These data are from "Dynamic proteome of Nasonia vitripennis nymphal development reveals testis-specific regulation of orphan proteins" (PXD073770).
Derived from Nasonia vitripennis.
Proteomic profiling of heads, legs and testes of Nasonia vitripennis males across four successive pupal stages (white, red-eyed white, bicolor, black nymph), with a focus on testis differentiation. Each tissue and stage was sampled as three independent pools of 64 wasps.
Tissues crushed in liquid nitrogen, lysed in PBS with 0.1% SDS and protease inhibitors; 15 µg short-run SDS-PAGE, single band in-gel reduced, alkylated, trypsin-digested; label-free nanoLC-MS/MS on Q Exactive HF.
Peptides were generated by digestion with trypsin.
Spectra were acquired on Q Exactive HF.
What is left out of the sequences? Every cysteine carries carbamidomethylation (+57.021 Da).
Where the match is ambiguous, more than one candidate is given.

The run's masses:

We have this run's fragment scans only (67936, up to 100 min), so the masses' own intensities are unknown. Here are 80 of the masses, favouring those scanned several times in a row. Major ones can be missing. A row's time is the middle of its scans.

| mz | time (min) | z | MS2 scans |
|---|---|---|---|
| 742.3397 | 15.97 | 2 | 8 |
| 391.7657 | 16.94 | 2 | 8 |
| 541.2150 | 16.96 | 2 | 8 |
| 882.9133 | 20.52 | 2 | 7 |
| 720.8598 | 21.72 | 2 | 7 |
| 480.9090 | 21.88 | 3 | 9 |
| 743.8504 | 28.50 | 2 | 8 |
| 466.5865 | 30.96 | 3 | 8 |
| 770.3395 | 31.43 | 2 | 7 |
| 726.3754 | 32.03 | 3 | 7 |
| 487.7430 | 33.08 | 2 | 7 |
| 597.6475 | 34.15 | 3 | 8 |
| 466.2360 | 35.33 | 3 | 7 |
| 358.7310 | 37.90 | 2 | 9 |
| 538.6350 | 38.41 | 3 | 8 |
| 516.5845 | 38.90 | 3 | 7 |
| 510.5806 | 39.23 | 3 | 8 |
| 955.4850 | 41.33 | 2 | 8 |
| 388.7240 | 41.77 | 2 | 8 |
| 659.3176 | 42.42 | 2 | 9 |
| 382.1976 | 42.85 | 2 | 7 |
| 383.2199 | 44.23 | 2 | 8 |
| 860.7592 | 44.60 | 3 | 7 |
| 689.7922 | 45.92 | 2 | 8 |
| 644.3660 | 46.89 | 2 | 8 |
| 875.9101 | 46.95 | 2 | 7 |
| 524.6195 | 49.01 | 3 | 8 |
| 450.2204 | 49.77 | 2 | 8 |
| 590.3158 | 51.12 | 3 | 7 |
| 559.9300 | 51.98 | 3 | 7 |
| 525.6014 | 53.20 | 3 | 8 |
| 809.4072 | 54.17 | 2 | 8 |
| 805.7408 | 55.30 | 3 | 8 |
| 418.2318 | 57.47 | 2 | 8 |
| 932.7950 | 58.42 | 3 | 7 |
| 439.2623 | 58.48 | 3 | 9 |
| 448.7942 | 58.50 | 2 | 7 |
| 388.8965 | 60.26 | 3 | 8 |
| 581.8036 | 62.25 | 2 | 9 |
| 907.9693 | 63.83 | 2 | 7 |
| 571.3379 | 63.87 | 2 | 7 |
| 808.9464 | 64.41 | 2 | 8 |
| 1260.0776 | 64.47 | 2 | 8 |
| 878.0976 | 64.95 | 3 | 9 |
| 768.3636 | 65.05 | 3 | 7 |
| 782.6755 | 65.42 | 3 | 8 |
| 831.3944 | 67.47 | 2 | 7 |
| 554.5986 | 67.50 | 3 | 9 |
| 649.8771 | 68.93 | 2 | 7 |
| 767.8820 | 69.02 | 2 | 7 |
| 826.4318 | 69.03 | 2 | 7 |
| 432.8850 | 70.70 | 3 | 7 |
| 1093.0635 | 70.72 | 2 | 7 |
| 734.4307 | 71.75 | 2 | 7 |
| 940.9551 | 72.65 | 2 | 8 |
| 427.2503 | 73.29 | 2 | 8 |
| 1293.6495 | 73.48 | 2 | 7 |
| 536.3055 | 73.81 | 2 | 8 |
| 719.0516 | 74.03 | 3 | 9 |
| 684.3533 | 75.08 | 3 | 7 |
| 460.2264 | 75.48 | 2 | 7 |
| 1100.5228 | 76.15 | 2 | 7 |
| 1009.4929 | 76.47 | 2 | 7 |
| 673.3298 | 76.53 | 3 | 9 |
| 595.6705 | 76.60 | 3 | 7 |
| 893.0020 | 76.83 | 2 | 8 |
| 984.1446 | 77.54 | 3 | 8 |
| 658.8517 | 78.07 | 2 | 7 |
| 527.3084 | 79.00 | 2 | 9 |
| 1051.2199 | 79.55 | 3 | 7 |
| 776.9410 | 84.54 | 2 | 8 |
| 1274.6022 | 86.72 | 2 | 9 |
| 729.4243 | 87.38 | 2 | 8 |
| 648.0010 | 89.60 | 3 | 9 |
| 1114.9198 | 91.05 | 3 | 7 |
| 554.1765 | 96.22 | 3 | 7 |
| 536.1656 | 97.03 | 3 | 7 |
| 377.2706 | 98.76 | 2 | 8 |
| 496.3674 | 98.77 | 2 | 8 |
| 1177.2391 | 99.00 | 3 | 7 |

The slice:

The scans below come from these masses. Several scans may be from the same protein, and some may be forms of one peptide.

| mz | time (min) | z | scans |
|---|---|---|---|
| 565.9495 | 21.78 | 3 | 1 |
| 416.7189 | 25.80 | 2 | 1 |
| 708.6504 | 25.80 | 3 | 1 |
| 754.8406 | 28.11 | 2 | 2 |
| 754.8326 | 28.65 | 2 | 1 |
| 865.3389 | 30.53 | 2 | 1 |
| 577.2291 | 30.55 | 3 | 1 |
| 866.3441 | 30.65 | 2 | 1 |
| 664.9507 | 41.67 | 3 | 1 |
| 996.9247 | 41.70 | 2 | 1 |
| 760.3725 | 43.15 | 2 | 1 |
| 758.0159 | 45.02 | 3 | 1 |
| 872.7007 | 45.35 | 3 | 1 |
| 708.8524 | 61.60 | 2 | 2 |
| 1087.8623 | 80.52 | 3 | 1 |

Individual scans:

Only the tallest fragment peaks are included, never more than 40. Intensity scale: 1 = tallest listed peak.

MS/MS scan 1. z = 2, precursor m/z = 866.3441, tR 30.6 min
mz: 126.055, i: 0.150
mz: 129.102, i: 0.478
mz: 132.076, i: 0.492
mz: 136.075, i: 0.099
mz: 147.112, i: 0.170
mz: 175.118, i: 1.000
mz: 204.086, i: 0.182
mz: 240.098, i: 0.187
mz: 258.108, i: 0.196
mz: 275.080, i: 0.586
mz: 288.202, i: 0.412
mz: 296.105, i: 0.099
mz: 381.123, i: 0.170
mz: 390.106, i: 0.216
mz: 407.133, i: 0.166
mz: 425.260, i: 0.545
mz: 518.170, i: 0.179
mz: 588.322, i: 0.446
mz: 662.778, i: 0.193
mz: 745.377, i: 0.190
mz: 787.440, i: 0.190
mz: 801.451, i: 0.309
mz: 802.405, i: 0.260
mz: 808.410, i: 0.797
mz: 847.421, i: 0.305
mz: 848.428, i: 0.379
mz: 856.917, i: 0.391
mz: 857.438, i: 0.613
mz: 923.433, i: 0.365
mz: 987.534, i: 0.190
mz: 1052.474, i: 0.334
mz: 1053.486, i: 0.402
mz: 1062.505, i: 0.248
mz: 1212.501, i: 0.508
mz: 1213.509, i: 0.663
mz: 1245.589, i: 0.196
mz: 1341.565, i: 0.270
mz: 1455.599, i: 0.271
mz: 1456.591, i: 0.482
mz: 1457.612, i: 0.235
Best hit: NCDQCEDGYYHIR with an M+2 precursor - firm
Source protein: Laminin subunit gamma-1 (A0A7M7G9M7)
Fragment ions:
136.08,imm(Y)
175.12,y1
275.08,b2
288.20,y2
390.11,b3
425.26,y3
518.17,b4
588.32,y4
808.41,y6
923.43,y7
1052.47,y8
1053.49,y8 isotope
1212.50,y9
1213.51,y9 isotope
1455.60,y11
1456.59,y11 isotope

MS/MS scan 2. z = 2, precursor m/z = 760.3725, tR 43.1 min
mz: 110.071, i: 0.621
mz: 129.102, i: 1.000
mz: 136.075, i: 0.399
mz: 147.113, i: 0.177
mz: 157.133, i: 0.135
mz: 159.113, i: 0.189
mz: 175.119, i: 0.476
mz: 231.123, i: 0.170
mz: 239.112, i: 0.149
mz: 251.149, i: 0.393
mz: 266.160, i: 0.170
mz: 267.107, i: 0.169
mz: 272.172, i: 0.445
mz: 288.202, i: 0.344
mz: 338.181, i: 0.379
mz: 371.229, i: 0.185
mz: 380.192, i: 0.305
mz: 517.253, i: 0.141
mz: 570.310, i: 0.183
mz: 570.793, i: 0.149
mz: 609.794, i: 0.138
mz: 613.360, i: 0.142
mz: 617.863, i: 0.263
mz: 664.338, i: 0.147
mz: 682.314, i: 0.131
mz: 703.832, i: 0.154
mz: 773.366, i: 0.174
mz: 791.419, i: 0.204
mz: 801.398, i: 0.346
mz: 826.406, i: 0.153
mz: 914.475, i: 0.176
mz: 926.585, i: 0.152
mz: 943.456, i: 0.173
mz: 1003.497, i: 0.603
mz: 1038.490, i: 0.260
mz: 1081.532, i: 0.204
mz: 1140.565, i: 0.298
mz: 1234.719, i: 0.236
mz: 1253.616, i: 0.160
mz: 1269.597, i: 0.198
Best hit: LHEHPDYGWLPR - firm
Source protein: Laminin subunit gamma-1 (A0A7M7G9M7)
Fragment ions:
110.07,imm(H)
136.08,imm(Y)
175.12,y1
239.11,internal-HE-CO
251.15,b2
267.11,internal-HE
272.17,y2
380.19,b3
517.25,b4
703.83,y11++
791.42,y6
1003.50,y8
1140.57,y9
1269.60,y10

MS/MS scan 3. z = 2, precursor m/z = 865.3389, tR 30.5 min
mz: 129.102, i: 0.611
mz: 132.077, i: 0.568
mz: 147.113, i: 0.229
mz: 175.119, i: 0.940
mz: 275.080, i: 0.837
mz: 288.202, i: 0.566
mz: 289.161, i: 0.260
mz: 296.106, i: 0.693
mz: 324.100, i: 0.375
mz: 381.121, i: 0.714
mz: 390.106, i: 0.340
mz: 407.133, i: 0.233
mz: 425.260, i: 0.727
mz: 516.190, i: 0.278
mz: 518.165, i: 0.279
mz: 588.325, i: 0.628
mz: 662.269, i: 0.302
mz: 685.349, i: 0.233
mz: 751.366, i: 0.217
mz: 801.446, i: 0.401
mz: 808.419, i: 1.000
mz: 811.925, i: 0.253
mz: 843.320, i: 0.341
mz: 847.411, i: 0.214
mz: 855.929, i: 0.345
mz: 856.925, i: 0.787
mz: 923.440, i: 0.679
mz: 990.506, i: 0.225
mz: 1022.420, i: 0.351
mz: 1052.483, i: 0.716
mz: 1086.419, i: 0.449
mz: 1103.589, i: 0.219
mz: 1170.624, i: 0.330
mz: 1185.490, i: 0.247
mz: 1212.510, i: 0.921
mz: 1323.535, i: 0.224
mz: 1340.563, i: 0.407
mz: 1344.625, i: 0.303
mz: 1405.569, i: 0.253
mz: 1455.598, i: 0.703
Best hit: NCDQCEDGYYHIR - firm
Source protein: Laminin subunit gamma-1 (A0A7M7G9M7)
Fragment ions:
175.12,y1
275.08,b2
288.20,y2
390.11,b3
425.26,y3
518.17,b4
588.33,y4
662.27,y10-NH3++
808.42,y6
923.44,y7
1052.48,y8
1212.51,y9
1323.54,y10-NH3
1340.56,y10
1455.60,y11

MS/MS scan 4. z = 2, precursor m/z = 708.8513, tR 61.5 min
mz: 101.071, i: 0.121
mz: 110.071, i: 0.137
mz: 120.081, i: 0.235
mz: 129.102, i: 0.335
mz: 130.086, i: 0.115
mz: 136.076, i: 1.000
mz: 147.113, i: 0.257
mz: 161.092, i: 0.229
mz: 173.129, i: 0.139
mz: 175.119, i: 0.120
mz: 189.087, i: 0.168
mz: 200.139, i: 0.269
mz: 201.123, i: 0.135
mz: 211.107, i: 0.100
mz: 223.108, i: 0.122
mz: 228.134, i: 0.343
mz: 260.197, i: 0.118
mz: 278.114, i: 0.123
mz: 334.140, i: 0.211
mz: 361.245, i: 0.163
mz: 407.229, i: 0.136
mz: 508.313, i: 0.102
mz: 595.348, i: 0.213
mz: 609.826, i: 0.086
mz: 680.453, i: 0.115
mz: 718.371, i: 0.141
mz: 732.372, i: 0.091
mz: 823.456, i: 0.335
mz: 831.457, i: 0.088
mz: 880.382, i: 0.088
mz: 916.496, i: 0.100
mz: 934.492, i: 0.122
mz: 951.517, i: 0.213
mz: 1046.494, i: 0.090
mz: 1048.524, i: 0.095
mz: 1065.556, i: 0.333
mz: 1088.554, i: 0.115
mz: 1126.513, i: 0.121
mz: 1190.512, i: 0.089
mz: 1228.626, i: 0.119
Best hit: TSYNQDLSFTLK - firm
Source protein: Laminin subunit gamma-1 (A0A7M7G9M7)
Fragment ions:
101.07,imm(Q)
120.08,imm(F)
129.10,y1-H2O
130.09,y1-NH3
136.08,imm(Y)
147.11,y1
161.09,a2
173.13,internal-LS-CO
189.09,b2
201.12,internal-LS
260.20,y2
278.11,internal-YN
334.14,b3-H2O
361.25,y3
508.31,y4
595.35,y5
823.46,y7
934.49,y8-NH3
951.52,y8
1048.52,y9-NH3
1065.56,y9
1228.63,y10

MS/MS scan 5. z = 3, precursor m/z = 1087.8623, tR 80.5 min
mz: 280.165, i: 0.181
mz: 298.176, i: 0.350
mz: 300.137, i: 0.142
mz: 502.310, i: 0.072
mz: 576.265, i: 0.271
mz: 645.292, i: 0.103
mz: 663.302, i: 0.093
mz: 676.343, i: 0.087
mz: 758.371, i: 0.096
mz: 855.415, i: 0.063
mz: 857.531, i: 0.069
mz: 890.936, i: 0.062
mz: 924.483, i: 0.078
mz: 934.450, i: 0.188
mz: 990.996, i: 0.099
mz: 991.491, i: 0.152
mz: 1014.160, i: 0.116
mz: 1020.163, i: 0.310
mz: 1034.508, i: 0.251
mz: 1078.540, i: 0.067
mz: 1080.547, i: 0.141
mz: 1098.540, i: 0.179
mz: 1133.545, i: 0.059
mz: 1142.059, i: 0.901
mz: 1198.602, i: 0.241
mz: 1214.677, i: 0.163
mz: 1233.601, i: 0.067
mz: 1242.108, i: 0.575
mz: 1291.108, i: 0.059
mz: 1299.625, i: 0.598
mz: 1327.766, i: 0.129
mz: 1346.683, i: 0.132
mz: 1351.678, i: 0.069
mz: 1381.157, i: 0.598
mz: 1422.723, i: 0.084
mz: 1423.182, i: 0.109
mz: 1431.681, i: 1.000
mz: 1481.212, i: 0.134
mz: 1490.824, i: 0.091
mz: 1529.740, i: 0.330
Best hit: AMPVTYDSISQSISATAADRDNVYFVAPDR with an M+1 precursor - firm
Source protein: Laminin subunit gamma-1 (A0A7M7G9M7)
Fragment ions:
280.17,internal-PVT-H2O
298.18,internal-PVT
300.14,b3
576.27,internal-PVTYD
663.30,internal-PVTYDS
676.34,y11++
855.42,y15++
890.94,y16++
934.45,y17++
991.00,y18++
991.49,y18++ isotope
1020.16,y28+++
1034.51,y19++
1080.55,y9
1098.54,y20++
1133.55,y21-NH3++
1142.06,y21++
1198.60,y22++
1233.60,y23-NH3++
1242.11,y23++
1291.11,y24-NH3++
1299.63,y24++
1351.68,y11
1381.16,y25++
1423.18,y26-NH3++
1431.68,y26++
1481.21,y27++
1529.74,y28++

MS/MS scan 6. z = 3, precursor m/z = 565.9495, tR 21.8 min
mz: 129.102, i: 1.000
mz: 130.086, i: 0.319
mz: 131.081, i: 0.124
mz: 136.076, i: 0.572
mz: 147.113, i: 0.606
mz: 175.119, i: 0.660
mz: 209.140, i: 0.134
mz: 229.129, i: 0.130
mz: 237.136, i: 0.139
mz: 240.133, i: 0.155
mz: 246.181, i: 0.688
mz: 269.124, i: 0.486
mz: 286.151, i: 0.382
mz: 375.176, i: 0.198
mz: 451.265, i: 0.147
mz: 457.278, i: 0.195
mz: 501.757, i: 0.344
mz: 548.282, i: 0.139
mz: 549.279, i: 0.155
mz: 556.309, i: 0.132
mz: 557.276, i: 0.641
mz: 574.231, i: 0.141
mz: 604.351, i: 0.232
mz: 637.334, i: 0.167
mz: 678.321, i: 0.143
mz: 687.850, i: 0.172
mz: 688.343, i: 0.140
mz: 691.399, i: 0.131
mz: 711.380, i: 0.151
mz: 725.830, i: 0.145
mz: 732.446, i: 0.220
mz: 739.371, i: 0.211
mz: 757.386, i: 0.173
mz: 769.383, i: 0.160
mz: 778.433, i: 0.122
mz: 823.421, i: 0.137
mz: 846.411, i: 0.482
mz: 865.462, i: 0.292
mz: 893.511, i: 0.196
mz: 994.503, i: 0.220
Best hit: GTYTHQGKGELYDVK - good
Source protein: Laminin subunit gamma-1 (A0A7M7G9M7)
Fragment ions:
129.10,y1-H2O
130.09,y1-NH3
131.08,a2
136.08,imm(Y)
147.11,y1
246.18,y2
637.33,y11++
687.85,y12++
725.83,b13++
769.38,y13++
823.42,y7
Likely also present: CTQTTIESSSSLEKK (3+), giving y6 691.40, y7 778.43, y8 865.46, y9 994.50

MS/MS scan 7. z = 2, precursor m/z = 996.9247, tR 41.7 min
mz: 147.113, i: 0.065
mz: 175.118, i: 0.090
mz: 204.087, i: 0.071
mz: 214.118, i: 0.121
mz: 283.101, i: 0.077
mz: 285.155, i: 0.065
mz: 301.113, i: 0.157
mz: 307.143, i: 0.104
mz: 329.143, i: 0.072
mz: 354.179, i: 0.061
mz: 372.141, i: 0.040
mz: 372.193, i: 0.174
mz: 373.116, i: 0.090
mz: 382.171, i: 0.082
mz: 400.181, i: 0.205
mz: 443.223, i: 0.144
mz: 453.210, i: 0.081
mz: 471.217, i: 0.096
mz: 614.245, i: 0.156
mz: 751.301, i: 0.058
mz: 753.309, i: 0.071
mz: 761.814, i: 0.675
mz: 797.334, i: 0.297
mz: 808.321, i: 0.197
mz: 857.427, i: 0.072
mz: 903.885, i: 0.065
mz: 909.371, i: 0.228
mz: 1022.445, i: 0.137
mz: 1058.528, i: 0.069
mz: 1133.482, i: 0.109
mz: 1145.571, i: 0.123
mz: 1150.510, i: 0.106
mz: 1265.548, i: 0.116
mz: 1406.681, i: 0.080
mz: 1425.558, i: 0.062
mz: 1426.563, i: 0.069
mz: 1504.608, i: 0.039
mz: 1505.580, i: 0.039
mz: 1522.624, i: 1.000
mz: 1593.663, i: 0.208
Best hit: ADGGVAPCDQLTGHCFCK - firm
Source protein: Laminin subunit gamma-1 (A0A7M7G9M7)
Fragment ions:
147.11,y1
214.12,internal-GGV
283.10,b4-H2O
285.16,internal-GGVA
301.11,b4
307.14,y2
329.14,internal-DGGV
373.12,internal-PCD
382.17,b5-H2O
400.18,b5
443.22,a6
453.21,b6-H2O
471.22,b6
614.25,y4
751.30,y5
753.31,y12-NH3++
761.81,y12++
797.33,y13++
808.32,y6
903.89,y16++
909.37,y7
1022.45,y8
1133.48,y9-NH3
1150.51,y9
1265.55,y10
1425.56,y11
1426.56,y11 isotope
1504.61,y12-H2O
1505.58,y12-NH3
1522.62,y12
1593.66,y13

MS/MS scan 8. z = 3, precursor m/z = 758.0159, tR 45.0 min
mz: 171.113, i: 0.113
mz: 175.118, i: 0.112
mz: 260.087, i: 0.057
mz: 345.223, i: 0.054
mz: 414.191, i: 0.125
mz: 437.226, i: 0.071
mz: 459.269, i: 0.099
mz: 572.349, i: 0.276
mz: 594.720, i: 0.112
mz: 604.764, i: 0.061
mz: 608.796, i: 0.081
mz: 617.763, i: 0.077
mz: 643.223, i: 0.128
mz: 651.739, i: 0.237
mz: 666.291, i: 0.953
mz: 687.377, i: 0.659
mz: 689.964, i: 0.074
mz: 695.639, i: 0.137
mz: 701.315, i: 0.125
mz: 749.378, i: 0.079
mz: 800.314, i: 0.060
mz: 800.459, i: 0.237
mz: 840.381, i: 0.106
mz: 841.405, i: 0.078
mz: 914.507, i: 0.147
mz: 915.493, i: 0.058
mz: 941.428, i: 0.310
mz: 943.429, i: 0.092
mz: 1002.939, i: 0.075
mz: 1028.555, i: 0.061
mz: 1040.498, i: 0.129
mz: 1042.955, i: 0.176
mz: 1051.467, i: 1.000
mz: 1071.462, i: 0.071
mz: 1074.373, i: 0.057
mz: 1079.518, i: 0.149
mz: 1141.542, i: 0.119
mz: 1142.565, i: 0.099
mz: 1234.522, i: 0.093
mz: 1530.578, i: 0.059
Best hit: GIPCRPCECNNNIDLNAVR - firm
Source protein: Laminin subunit gamma-1 (A0A7M7G9M7)
Fragment ions:
171.11,b2
175.12,y1
345.22,y3
414.19,internal-PCR
459.27,y4
572.35,y5
687.38,y6
701.32,y17+++
800.31,internal-PCRPCE
800.46,y7
914.51,y8
1002.94,y16++
1028.56,y9
1042.96,y17-NH3++
1051.47,y17++
Likely also present: GSDLTVTSDVNYSR (2+), giving b3 260.09, y7 840.38, y8 941.43, y9 1040.50, y10 1141.54

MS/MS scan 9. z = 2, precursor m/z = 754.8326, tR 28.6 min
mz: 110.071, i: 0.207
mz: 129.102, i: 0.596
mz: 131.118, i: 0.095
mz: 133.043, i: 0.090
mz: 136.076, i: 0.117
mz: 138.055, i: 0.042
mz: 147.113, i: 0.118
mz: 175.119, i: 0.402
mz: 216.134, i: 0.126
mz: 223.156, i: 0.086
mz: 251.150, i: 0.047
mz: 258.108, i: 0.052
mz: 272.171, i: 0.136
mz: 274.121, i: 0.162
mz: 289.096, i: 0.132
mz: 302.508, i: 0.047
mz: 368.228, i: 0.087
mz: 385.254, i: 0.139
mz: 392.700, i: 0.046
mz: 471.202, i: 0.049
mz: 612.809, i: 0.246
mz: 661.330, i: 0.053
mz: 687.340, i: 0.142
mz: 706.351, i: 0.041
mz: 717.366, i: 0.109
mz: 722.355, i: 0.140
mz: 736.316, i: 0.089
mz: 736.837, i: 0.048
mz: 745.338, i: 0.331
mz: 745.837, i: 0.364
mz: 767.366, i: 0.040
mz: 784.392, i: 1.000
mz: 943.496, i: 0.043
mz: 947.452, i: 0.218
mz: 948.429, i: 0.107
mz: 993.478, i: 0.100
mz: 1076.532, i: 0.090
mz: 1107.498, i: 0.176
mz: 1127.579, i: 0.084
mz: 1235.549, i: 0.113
Best hit: LCQCYPPGTQER - firm
Source protein: Laminin subunit gamma-1 (A0A7M7G9M7)
Fragment ions:
133.04,imm(C(cam))
136.08,imm(Y)
175.12,y1
258.11,internal-QE
274.12,b2
289.10,internal-CQ
392.70,y7++
687.34,y6
767.37,y7-NH3
784.39,y7
947.45,y8
1235.55,y10

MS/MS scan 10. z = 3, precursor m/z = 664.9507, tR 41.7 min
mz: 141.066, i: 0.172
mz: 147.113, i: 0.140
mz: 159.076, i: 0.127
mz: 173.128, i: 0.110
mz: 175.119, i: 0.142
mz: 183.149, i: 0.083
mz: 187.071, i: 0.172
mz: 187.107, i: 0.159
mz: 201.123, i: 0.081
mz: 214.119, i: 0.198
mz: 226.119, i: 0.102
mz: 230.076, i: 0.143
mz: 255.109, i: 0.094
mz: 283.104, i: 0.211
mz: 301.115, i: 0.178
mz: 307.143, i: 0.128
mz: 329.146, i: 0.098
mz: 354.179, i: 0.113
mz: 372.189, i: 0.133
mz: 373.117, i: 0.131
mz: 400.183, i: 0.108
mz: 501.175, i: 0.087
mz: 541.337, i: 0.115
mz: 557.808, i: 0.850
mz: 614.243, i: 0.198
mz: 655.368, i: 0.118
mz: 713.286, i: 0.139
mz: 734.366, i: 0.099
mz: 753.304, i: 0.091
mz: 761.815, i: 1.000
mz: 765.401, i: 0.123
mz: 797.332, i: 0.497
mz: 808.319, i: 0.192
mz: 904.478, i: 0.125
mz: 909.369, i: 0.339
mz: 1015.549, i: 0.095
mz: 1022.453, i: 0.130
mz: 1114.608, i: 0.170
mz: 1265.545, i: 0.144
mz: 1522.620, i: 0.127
Same neutral mass as scan 7, in a different charge state and at about the same time. The peaks in common include scan 7's y4, y6, y7, y8, y10, y12, y12++ and y13++.
Best hit: ADGGVAPCDQLTGHCFCK - firm
Source protein: Laminin subunit gamma-1 (A0A7M7G9M7)
Fragment ions:
147.11,y1
159.08,a2
187.07,b2
214.12,internal-GGV
230.08,internal-DGG
283.10,b4-H2O
301.12,b4
307.14,y2
329.15,internal-DGGV
372.19,a5
373.12,internal-PCD
400.18,b5
501.18,internal-PCDQ
614.24,y4
713.29,y11++
753.30,y12-NH3++
761.82,y12++
797.33,y13++
808.32,y6
909.37,y7
1022.45,y8
1265.55,y10
1522.62,y12

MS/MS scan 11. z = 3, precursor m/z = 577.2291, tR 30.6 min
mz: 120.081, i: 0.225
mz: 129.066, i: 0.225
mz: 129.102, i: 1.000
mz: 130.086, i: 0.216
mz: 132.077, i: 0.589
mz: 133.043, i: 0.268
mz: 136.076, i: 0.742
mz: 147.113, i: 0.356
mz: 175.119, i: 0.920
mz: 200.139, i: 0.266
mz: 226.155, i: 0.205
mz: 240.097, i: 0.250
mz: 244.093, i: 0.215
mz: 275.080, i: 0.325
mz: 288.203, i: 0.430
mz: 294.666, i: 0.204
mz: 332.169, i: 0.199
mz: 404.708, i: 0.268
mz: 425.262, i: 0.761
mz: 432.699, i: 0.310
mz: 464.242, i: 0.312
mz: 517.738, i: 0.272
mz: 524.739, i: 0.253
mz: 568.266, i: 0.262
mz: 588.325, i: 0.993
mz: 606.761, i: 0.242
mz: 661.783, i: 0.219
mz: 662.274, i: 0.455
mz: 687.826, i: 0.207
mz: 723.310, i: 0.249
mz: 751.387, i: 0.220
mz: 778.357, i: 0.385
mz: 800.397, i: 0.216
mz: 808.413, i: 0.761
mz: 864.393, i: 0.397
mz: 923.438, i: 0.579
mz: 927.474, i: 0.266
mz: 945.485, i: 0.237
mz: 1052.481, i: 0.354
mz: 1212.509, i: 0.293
Same neutral mass as scan 3, at another charge and at about the same time. Recurring here: scan 3's y1, y2, y3, y4, y6, y7, y8 and y9.
Best hit: NCDQCEDGYYHIR - firm
Source protein: Laminin subunit gamma-1 (A0A7M7G9M7)
Fragment ions:
133.04,imm(C(cam))
136.08,imm(Y)
175.12,y1
244.09,internal-DQ
275.08,b2
288.20,y2
294.67,y4++
404.71,y6++
425.26,y3
517.74,y8-H2O++
588.33,y4
606.76,y9++
661.78,y10-H2O++
662.27,y10-NH3++
751.39,y5
808.41,y6
923.44,y7
1052.48,y8
1212.51,y9

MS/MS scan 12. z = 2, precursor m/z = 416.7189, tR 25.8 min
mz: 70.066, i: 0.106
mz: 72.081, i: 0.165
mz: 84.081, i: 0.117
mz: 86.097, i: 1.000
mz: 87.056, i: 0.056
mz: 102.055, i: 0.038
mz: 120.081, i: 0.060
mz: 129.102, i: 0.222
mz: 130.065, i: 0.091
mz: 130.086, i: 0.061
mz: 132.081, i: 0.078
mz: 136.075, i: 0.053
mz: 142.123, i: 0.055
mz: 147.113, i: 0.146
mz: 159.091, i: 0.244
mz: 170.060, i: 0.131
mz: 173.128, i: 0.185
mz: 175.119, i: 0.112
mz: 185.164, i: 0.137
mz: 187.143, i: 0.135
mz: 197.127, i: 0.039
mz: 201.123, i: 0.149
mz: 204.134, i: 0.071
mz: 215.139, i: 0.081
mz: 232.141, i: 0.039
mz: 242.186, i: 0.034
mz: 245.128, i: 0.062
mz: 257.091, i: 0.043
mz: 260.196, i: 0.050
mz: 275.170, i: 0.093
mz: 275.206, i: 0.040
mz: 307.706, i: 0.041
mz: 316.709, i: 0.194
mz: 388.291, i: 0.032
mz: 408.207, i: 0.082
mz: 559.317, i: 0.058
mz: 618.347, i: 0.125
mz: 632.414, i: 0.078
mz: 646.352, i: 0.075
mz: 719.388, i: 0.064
Best hit: WSANVAGK - firm
Source protein: Laminin subunit gamma-1 (A0A7M7G9M7)
Fragment ions:
72.08,imm(V)
84.08,imm(K-NH3)
87.06,imm(N)
129.10,y1-H2O
130.09,y1-NH3
147.11,y1
159.09,imm(W)
204.13,y2
275.17,y3
408.21,p-NH3++
559.32,y6
646.35,y7

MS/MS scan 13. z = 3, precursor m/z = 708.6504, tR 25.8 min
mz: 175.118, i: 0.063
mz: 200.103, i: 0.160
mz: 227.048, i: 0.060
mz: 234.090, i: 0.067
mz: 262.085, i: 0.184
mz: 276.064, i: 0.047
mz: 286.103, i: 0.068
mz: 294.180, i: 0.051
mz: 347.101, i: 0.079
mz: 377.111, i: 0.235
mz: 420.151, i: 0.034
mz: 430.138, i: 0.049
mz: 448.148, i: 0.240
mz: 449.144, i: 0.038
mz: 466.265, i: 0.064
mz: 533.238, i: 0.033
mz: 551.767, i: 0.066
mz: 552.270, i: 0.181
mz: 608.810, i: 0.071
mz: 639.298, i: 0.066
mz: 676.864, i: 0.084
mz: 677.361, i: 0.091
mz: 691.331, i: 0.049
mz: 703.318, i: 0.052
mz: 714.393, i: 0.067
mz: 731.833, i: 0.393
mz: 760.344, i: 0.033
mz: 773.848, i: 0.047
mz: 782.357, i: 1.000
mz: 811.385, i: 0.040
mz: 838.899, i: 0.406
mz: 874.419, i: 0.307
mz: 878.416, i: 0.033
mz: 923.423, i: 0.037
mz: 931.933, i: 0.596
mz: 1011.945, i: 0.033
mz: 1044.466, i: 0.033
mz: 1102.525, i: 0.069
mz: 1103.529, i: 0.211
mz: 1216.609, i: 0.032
Best hit: TCDAITGQCSCRPGVTGQR - firm
Source protein: Laminin subunit gamma-1 (A0A7M7G9M7)
Fragment ions:
175.12,y1
234.09,a2
262.09,b2
276.06,internal-CD
347.10,internal-CDA
377.11,b3
420.15,a4
430.14,b4-H2O
448.15,b4
639.30,y11++
703.32,y12++
714.39,y7
731.83,y13++
773.85,y14-NH3++
782.36,y14++
838.90,y15++
874.42,y16++
923.42,y17-NH3++
931.93,y17++
1011.95,y18++

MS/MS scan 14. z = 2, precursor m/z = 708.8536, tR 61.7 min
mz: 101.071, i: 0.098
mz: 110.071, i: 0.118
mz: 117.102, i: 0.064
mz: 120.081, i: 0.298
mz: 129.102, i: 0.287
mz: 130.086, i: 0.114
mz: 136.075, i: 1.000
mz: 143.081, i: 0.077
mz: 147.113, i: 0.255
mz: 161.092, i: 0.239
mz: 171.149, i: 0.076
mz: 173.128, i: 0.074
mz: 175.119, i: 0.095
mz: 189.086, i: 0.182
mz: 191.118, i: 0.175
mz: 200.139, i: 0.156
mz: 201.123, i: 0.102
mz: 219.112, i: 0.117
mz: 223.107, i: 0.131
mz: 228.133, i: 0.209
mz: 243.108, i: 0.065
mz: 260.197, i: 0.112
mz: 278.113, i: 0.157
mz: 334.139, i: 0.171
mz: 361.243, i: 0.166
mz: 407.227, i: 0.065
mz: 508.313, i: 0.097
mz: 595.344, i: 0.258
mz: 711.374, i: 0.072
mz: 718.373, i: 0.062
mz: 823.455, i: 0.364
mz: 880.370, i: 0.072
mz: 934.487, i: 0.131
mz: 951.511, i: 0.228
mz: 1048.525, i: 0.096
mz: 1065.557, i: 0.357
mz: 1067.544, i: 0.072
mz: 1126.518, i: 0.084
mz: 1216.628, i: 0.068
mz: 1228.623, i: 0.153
The same precursor as scan 4 and at about the same time. Recurring here: that scan's y2, y3, y4, y5, y7, y8, y9 and y10.
Best hit: TSYNQDLSFTLK - firm
Source protein: Laminin subunit gamma-1 (A0A7M7G9M7)
Fragment ions:
101.07,imm(Q)
120.08,imm(F)
129.10,y1-H2O
130.09,y1-NH3
136.08,imm(Y)
147.11,y1
161.09,a2
173.13,internal-LS-CO
189.09,b2
201.12,internal-LS
243.11,internal-NQ
260.20,y2
278.11,internal-YN
334.14,b3-H2O
361.24,y3
508.31,y4
595.34,y5
823.46,y7
934.49,y8-NH3
951.51,y8
1048.53,y9-NH3
1065.56,y9
1228.62,y10

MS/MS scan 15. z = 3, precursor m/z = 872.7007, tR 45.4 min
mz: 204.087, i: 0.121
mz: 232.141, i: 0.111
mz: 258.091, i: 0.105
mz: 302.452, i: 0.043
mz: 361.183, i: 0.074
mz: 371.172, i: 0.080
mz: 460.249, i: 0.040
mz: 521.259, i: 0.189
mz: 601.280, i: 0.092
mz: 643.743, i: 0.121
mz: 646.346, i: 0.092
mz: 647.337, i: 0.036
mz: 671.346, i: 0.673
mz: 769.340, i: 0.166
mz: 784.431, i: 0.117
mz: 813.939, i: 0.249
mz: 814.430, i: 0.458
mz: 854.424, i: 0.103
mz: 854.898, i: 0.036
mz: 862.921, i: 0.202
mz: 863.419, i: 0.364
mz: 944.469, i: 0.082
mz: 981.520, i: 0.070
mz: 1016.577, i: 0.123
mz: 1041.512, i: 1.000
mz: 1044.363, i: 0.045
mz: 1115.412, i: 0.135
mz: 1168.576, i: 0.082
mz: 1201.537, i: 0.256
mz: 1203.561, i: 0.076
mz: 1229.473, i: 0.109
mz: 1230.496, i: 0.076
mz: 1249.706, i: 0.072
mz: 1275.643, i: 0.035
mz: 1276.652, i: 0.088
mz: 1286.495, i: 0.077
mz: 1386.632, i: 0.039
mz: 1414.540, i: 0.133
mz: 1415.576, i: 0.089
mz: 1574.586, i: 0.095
Best hit: IGSHDMQCDANGQCPCLPNVEGR with an M+1 precursor - firm
Source protein: Laminin subunit gamma-1 (A0A7M7G9M7)
Fragment ions:
232.14,y2
258.09,internal-CP
361.18,y3
371.17,internal-PCL
460.25,y4
521.26,y9++
601.28,y10++
643.74,b12++
671.35,y6
769.34,b7
784.43,y7
944.47,y8
1041.51,y9
1115.41,b10
1201.54,y10
1229.47,b11
1286.50,b12
1386.63,y12
1414.54,b13
1574.59,b14

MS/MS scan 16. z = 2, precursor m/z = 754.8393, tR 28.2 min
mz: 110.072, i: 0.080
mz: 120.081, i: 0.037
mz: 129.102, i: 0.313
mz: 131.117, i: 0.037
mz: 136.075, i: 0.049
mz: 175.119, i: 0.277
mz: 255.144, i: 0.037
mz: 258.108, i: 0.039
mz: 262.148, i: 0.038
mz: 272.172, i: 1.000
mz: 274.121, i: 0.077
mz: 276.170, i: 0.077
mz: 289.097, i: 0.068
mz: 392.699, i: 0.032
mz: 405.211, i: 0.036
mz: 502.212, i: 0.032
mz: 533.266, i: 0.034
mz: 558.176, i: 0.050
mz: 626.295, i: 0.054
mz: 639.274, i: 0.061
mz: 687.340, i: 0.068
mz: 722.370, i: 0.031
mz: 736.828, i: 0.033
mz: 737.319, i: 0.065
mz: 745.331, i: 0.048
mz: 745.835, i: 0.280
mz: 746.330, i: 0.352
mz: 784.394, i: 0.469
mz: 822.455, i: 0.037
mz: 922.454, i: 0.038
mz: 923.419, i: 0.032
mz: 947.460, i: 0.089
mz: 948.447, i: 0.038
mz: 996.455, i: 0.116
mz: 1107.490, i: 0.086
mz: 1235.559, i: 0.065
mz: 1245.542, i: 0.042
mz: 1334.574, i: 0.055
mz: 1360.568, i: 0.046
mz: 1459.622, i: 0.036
Same precursor as scan 9 and at about the same time. The peaks in common include scan 9's b2, y1, y6, y7, y7++, y8 and y10.
Best hit: LCQCYPPGTQER - good
Source protein: Laminin subunit gamma-1 (A0A7M7G9M7)
Fragment ions:
136.08,imm(Y)
175.12,y1
258.11,internal-QE
274.12,b2
289.10,internal-CQ
392.70,y7++
533.27,y4
687.34,y6
745.84,p-H2O++
746.33,p-NH3++
784.39,y7
947.46,y8
1107.49,y9
1235.56,y10
1334.57,b11

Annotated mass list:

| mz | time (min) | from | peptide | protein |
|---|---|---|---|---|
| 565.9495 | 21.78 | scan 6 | GTYTHQGKGELYDVK | Laminin subunit gamma-1 (A0A7M7G9M7) |
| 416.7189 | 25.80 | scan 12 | WSANVAGK | Laminin subunit gamma-1 (A0A7M7G9M7) |
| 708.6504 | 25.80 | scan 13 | TCDAITGQCSCRPGVTGQR | Laminin subunit gamma-1 (A0A7M7G9M7) |
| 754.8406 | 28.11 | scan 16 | LCQCYPPGTQER | Laminin subunit gamma-1 (A0A7M7G9M7) |
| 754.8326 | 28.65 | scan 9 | LCQCYPPGTQER | Laminin subunit gamma-1 (A0A7M7G9M7) |
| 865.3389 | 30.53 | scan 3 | NCDQCEDGYYHIR | Laminin subunit gamma-1 (A0A7M7G9M7) |
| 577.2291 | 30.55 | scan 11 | NCDQCEDGYYHIR | Laminin subunit gamma-1 (A0A7M7G9M7) |
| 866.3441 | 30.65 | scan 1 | NCDQCEDGYYHIR with an M+2 precursor | Laminin subunit gamma-1 (A0A7M7G9M7) |
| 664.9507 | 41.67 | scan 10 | ADGGVAPCDQLTGHCFCK | Laminin subunit gamma-1 (A0A7M7G9M7) |
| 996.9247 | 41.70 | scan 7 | ADGGVAPCDQLTGHCFCK | Laminin subunit gamma-1 (A0A7M7G9M7) |
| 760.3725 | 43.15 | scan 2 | LHEHPDYGWLPR | Laminin subunit gamma-1 (A0A7M7G9M7) |
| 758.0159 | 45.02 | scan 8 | GIPCRPCECNNNIDLNAVR | Laminin subunit gamma-1 (A0A7M7G9M7) |
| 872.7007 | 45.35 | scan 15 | IGSHDMQCDANGQCPCLPNVEGR with an M+1 precursor | Laminin subunit gamma-1 (A0A7M7G9M7) |
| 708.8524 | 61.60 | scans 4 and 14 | TSYNQDLSFTLK | Laminin subunit gamma-1 (A0A7M7G9M7) |
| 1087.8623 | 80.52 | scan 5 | AMPVTYDSISQSISATAADRDNVYFVAPDR with an M+1 precursor | Laminin subunit gamma-1 (A0A7M7G9M7) |

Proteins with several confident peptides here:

- Scans 1, 2, 3, 4, 5, 6, 7, 8, 9, 10, 11, 12, 13, 14, 15 and 16: 11 peptides of Laminin subunit gamma-1 (A0A7M7G9M7). These scans cover residues 526-563, 570-581, 627-638, 658-672, 819-837, 880-909, 916-928, 947-965 and 989-1011 of its 1618 residues.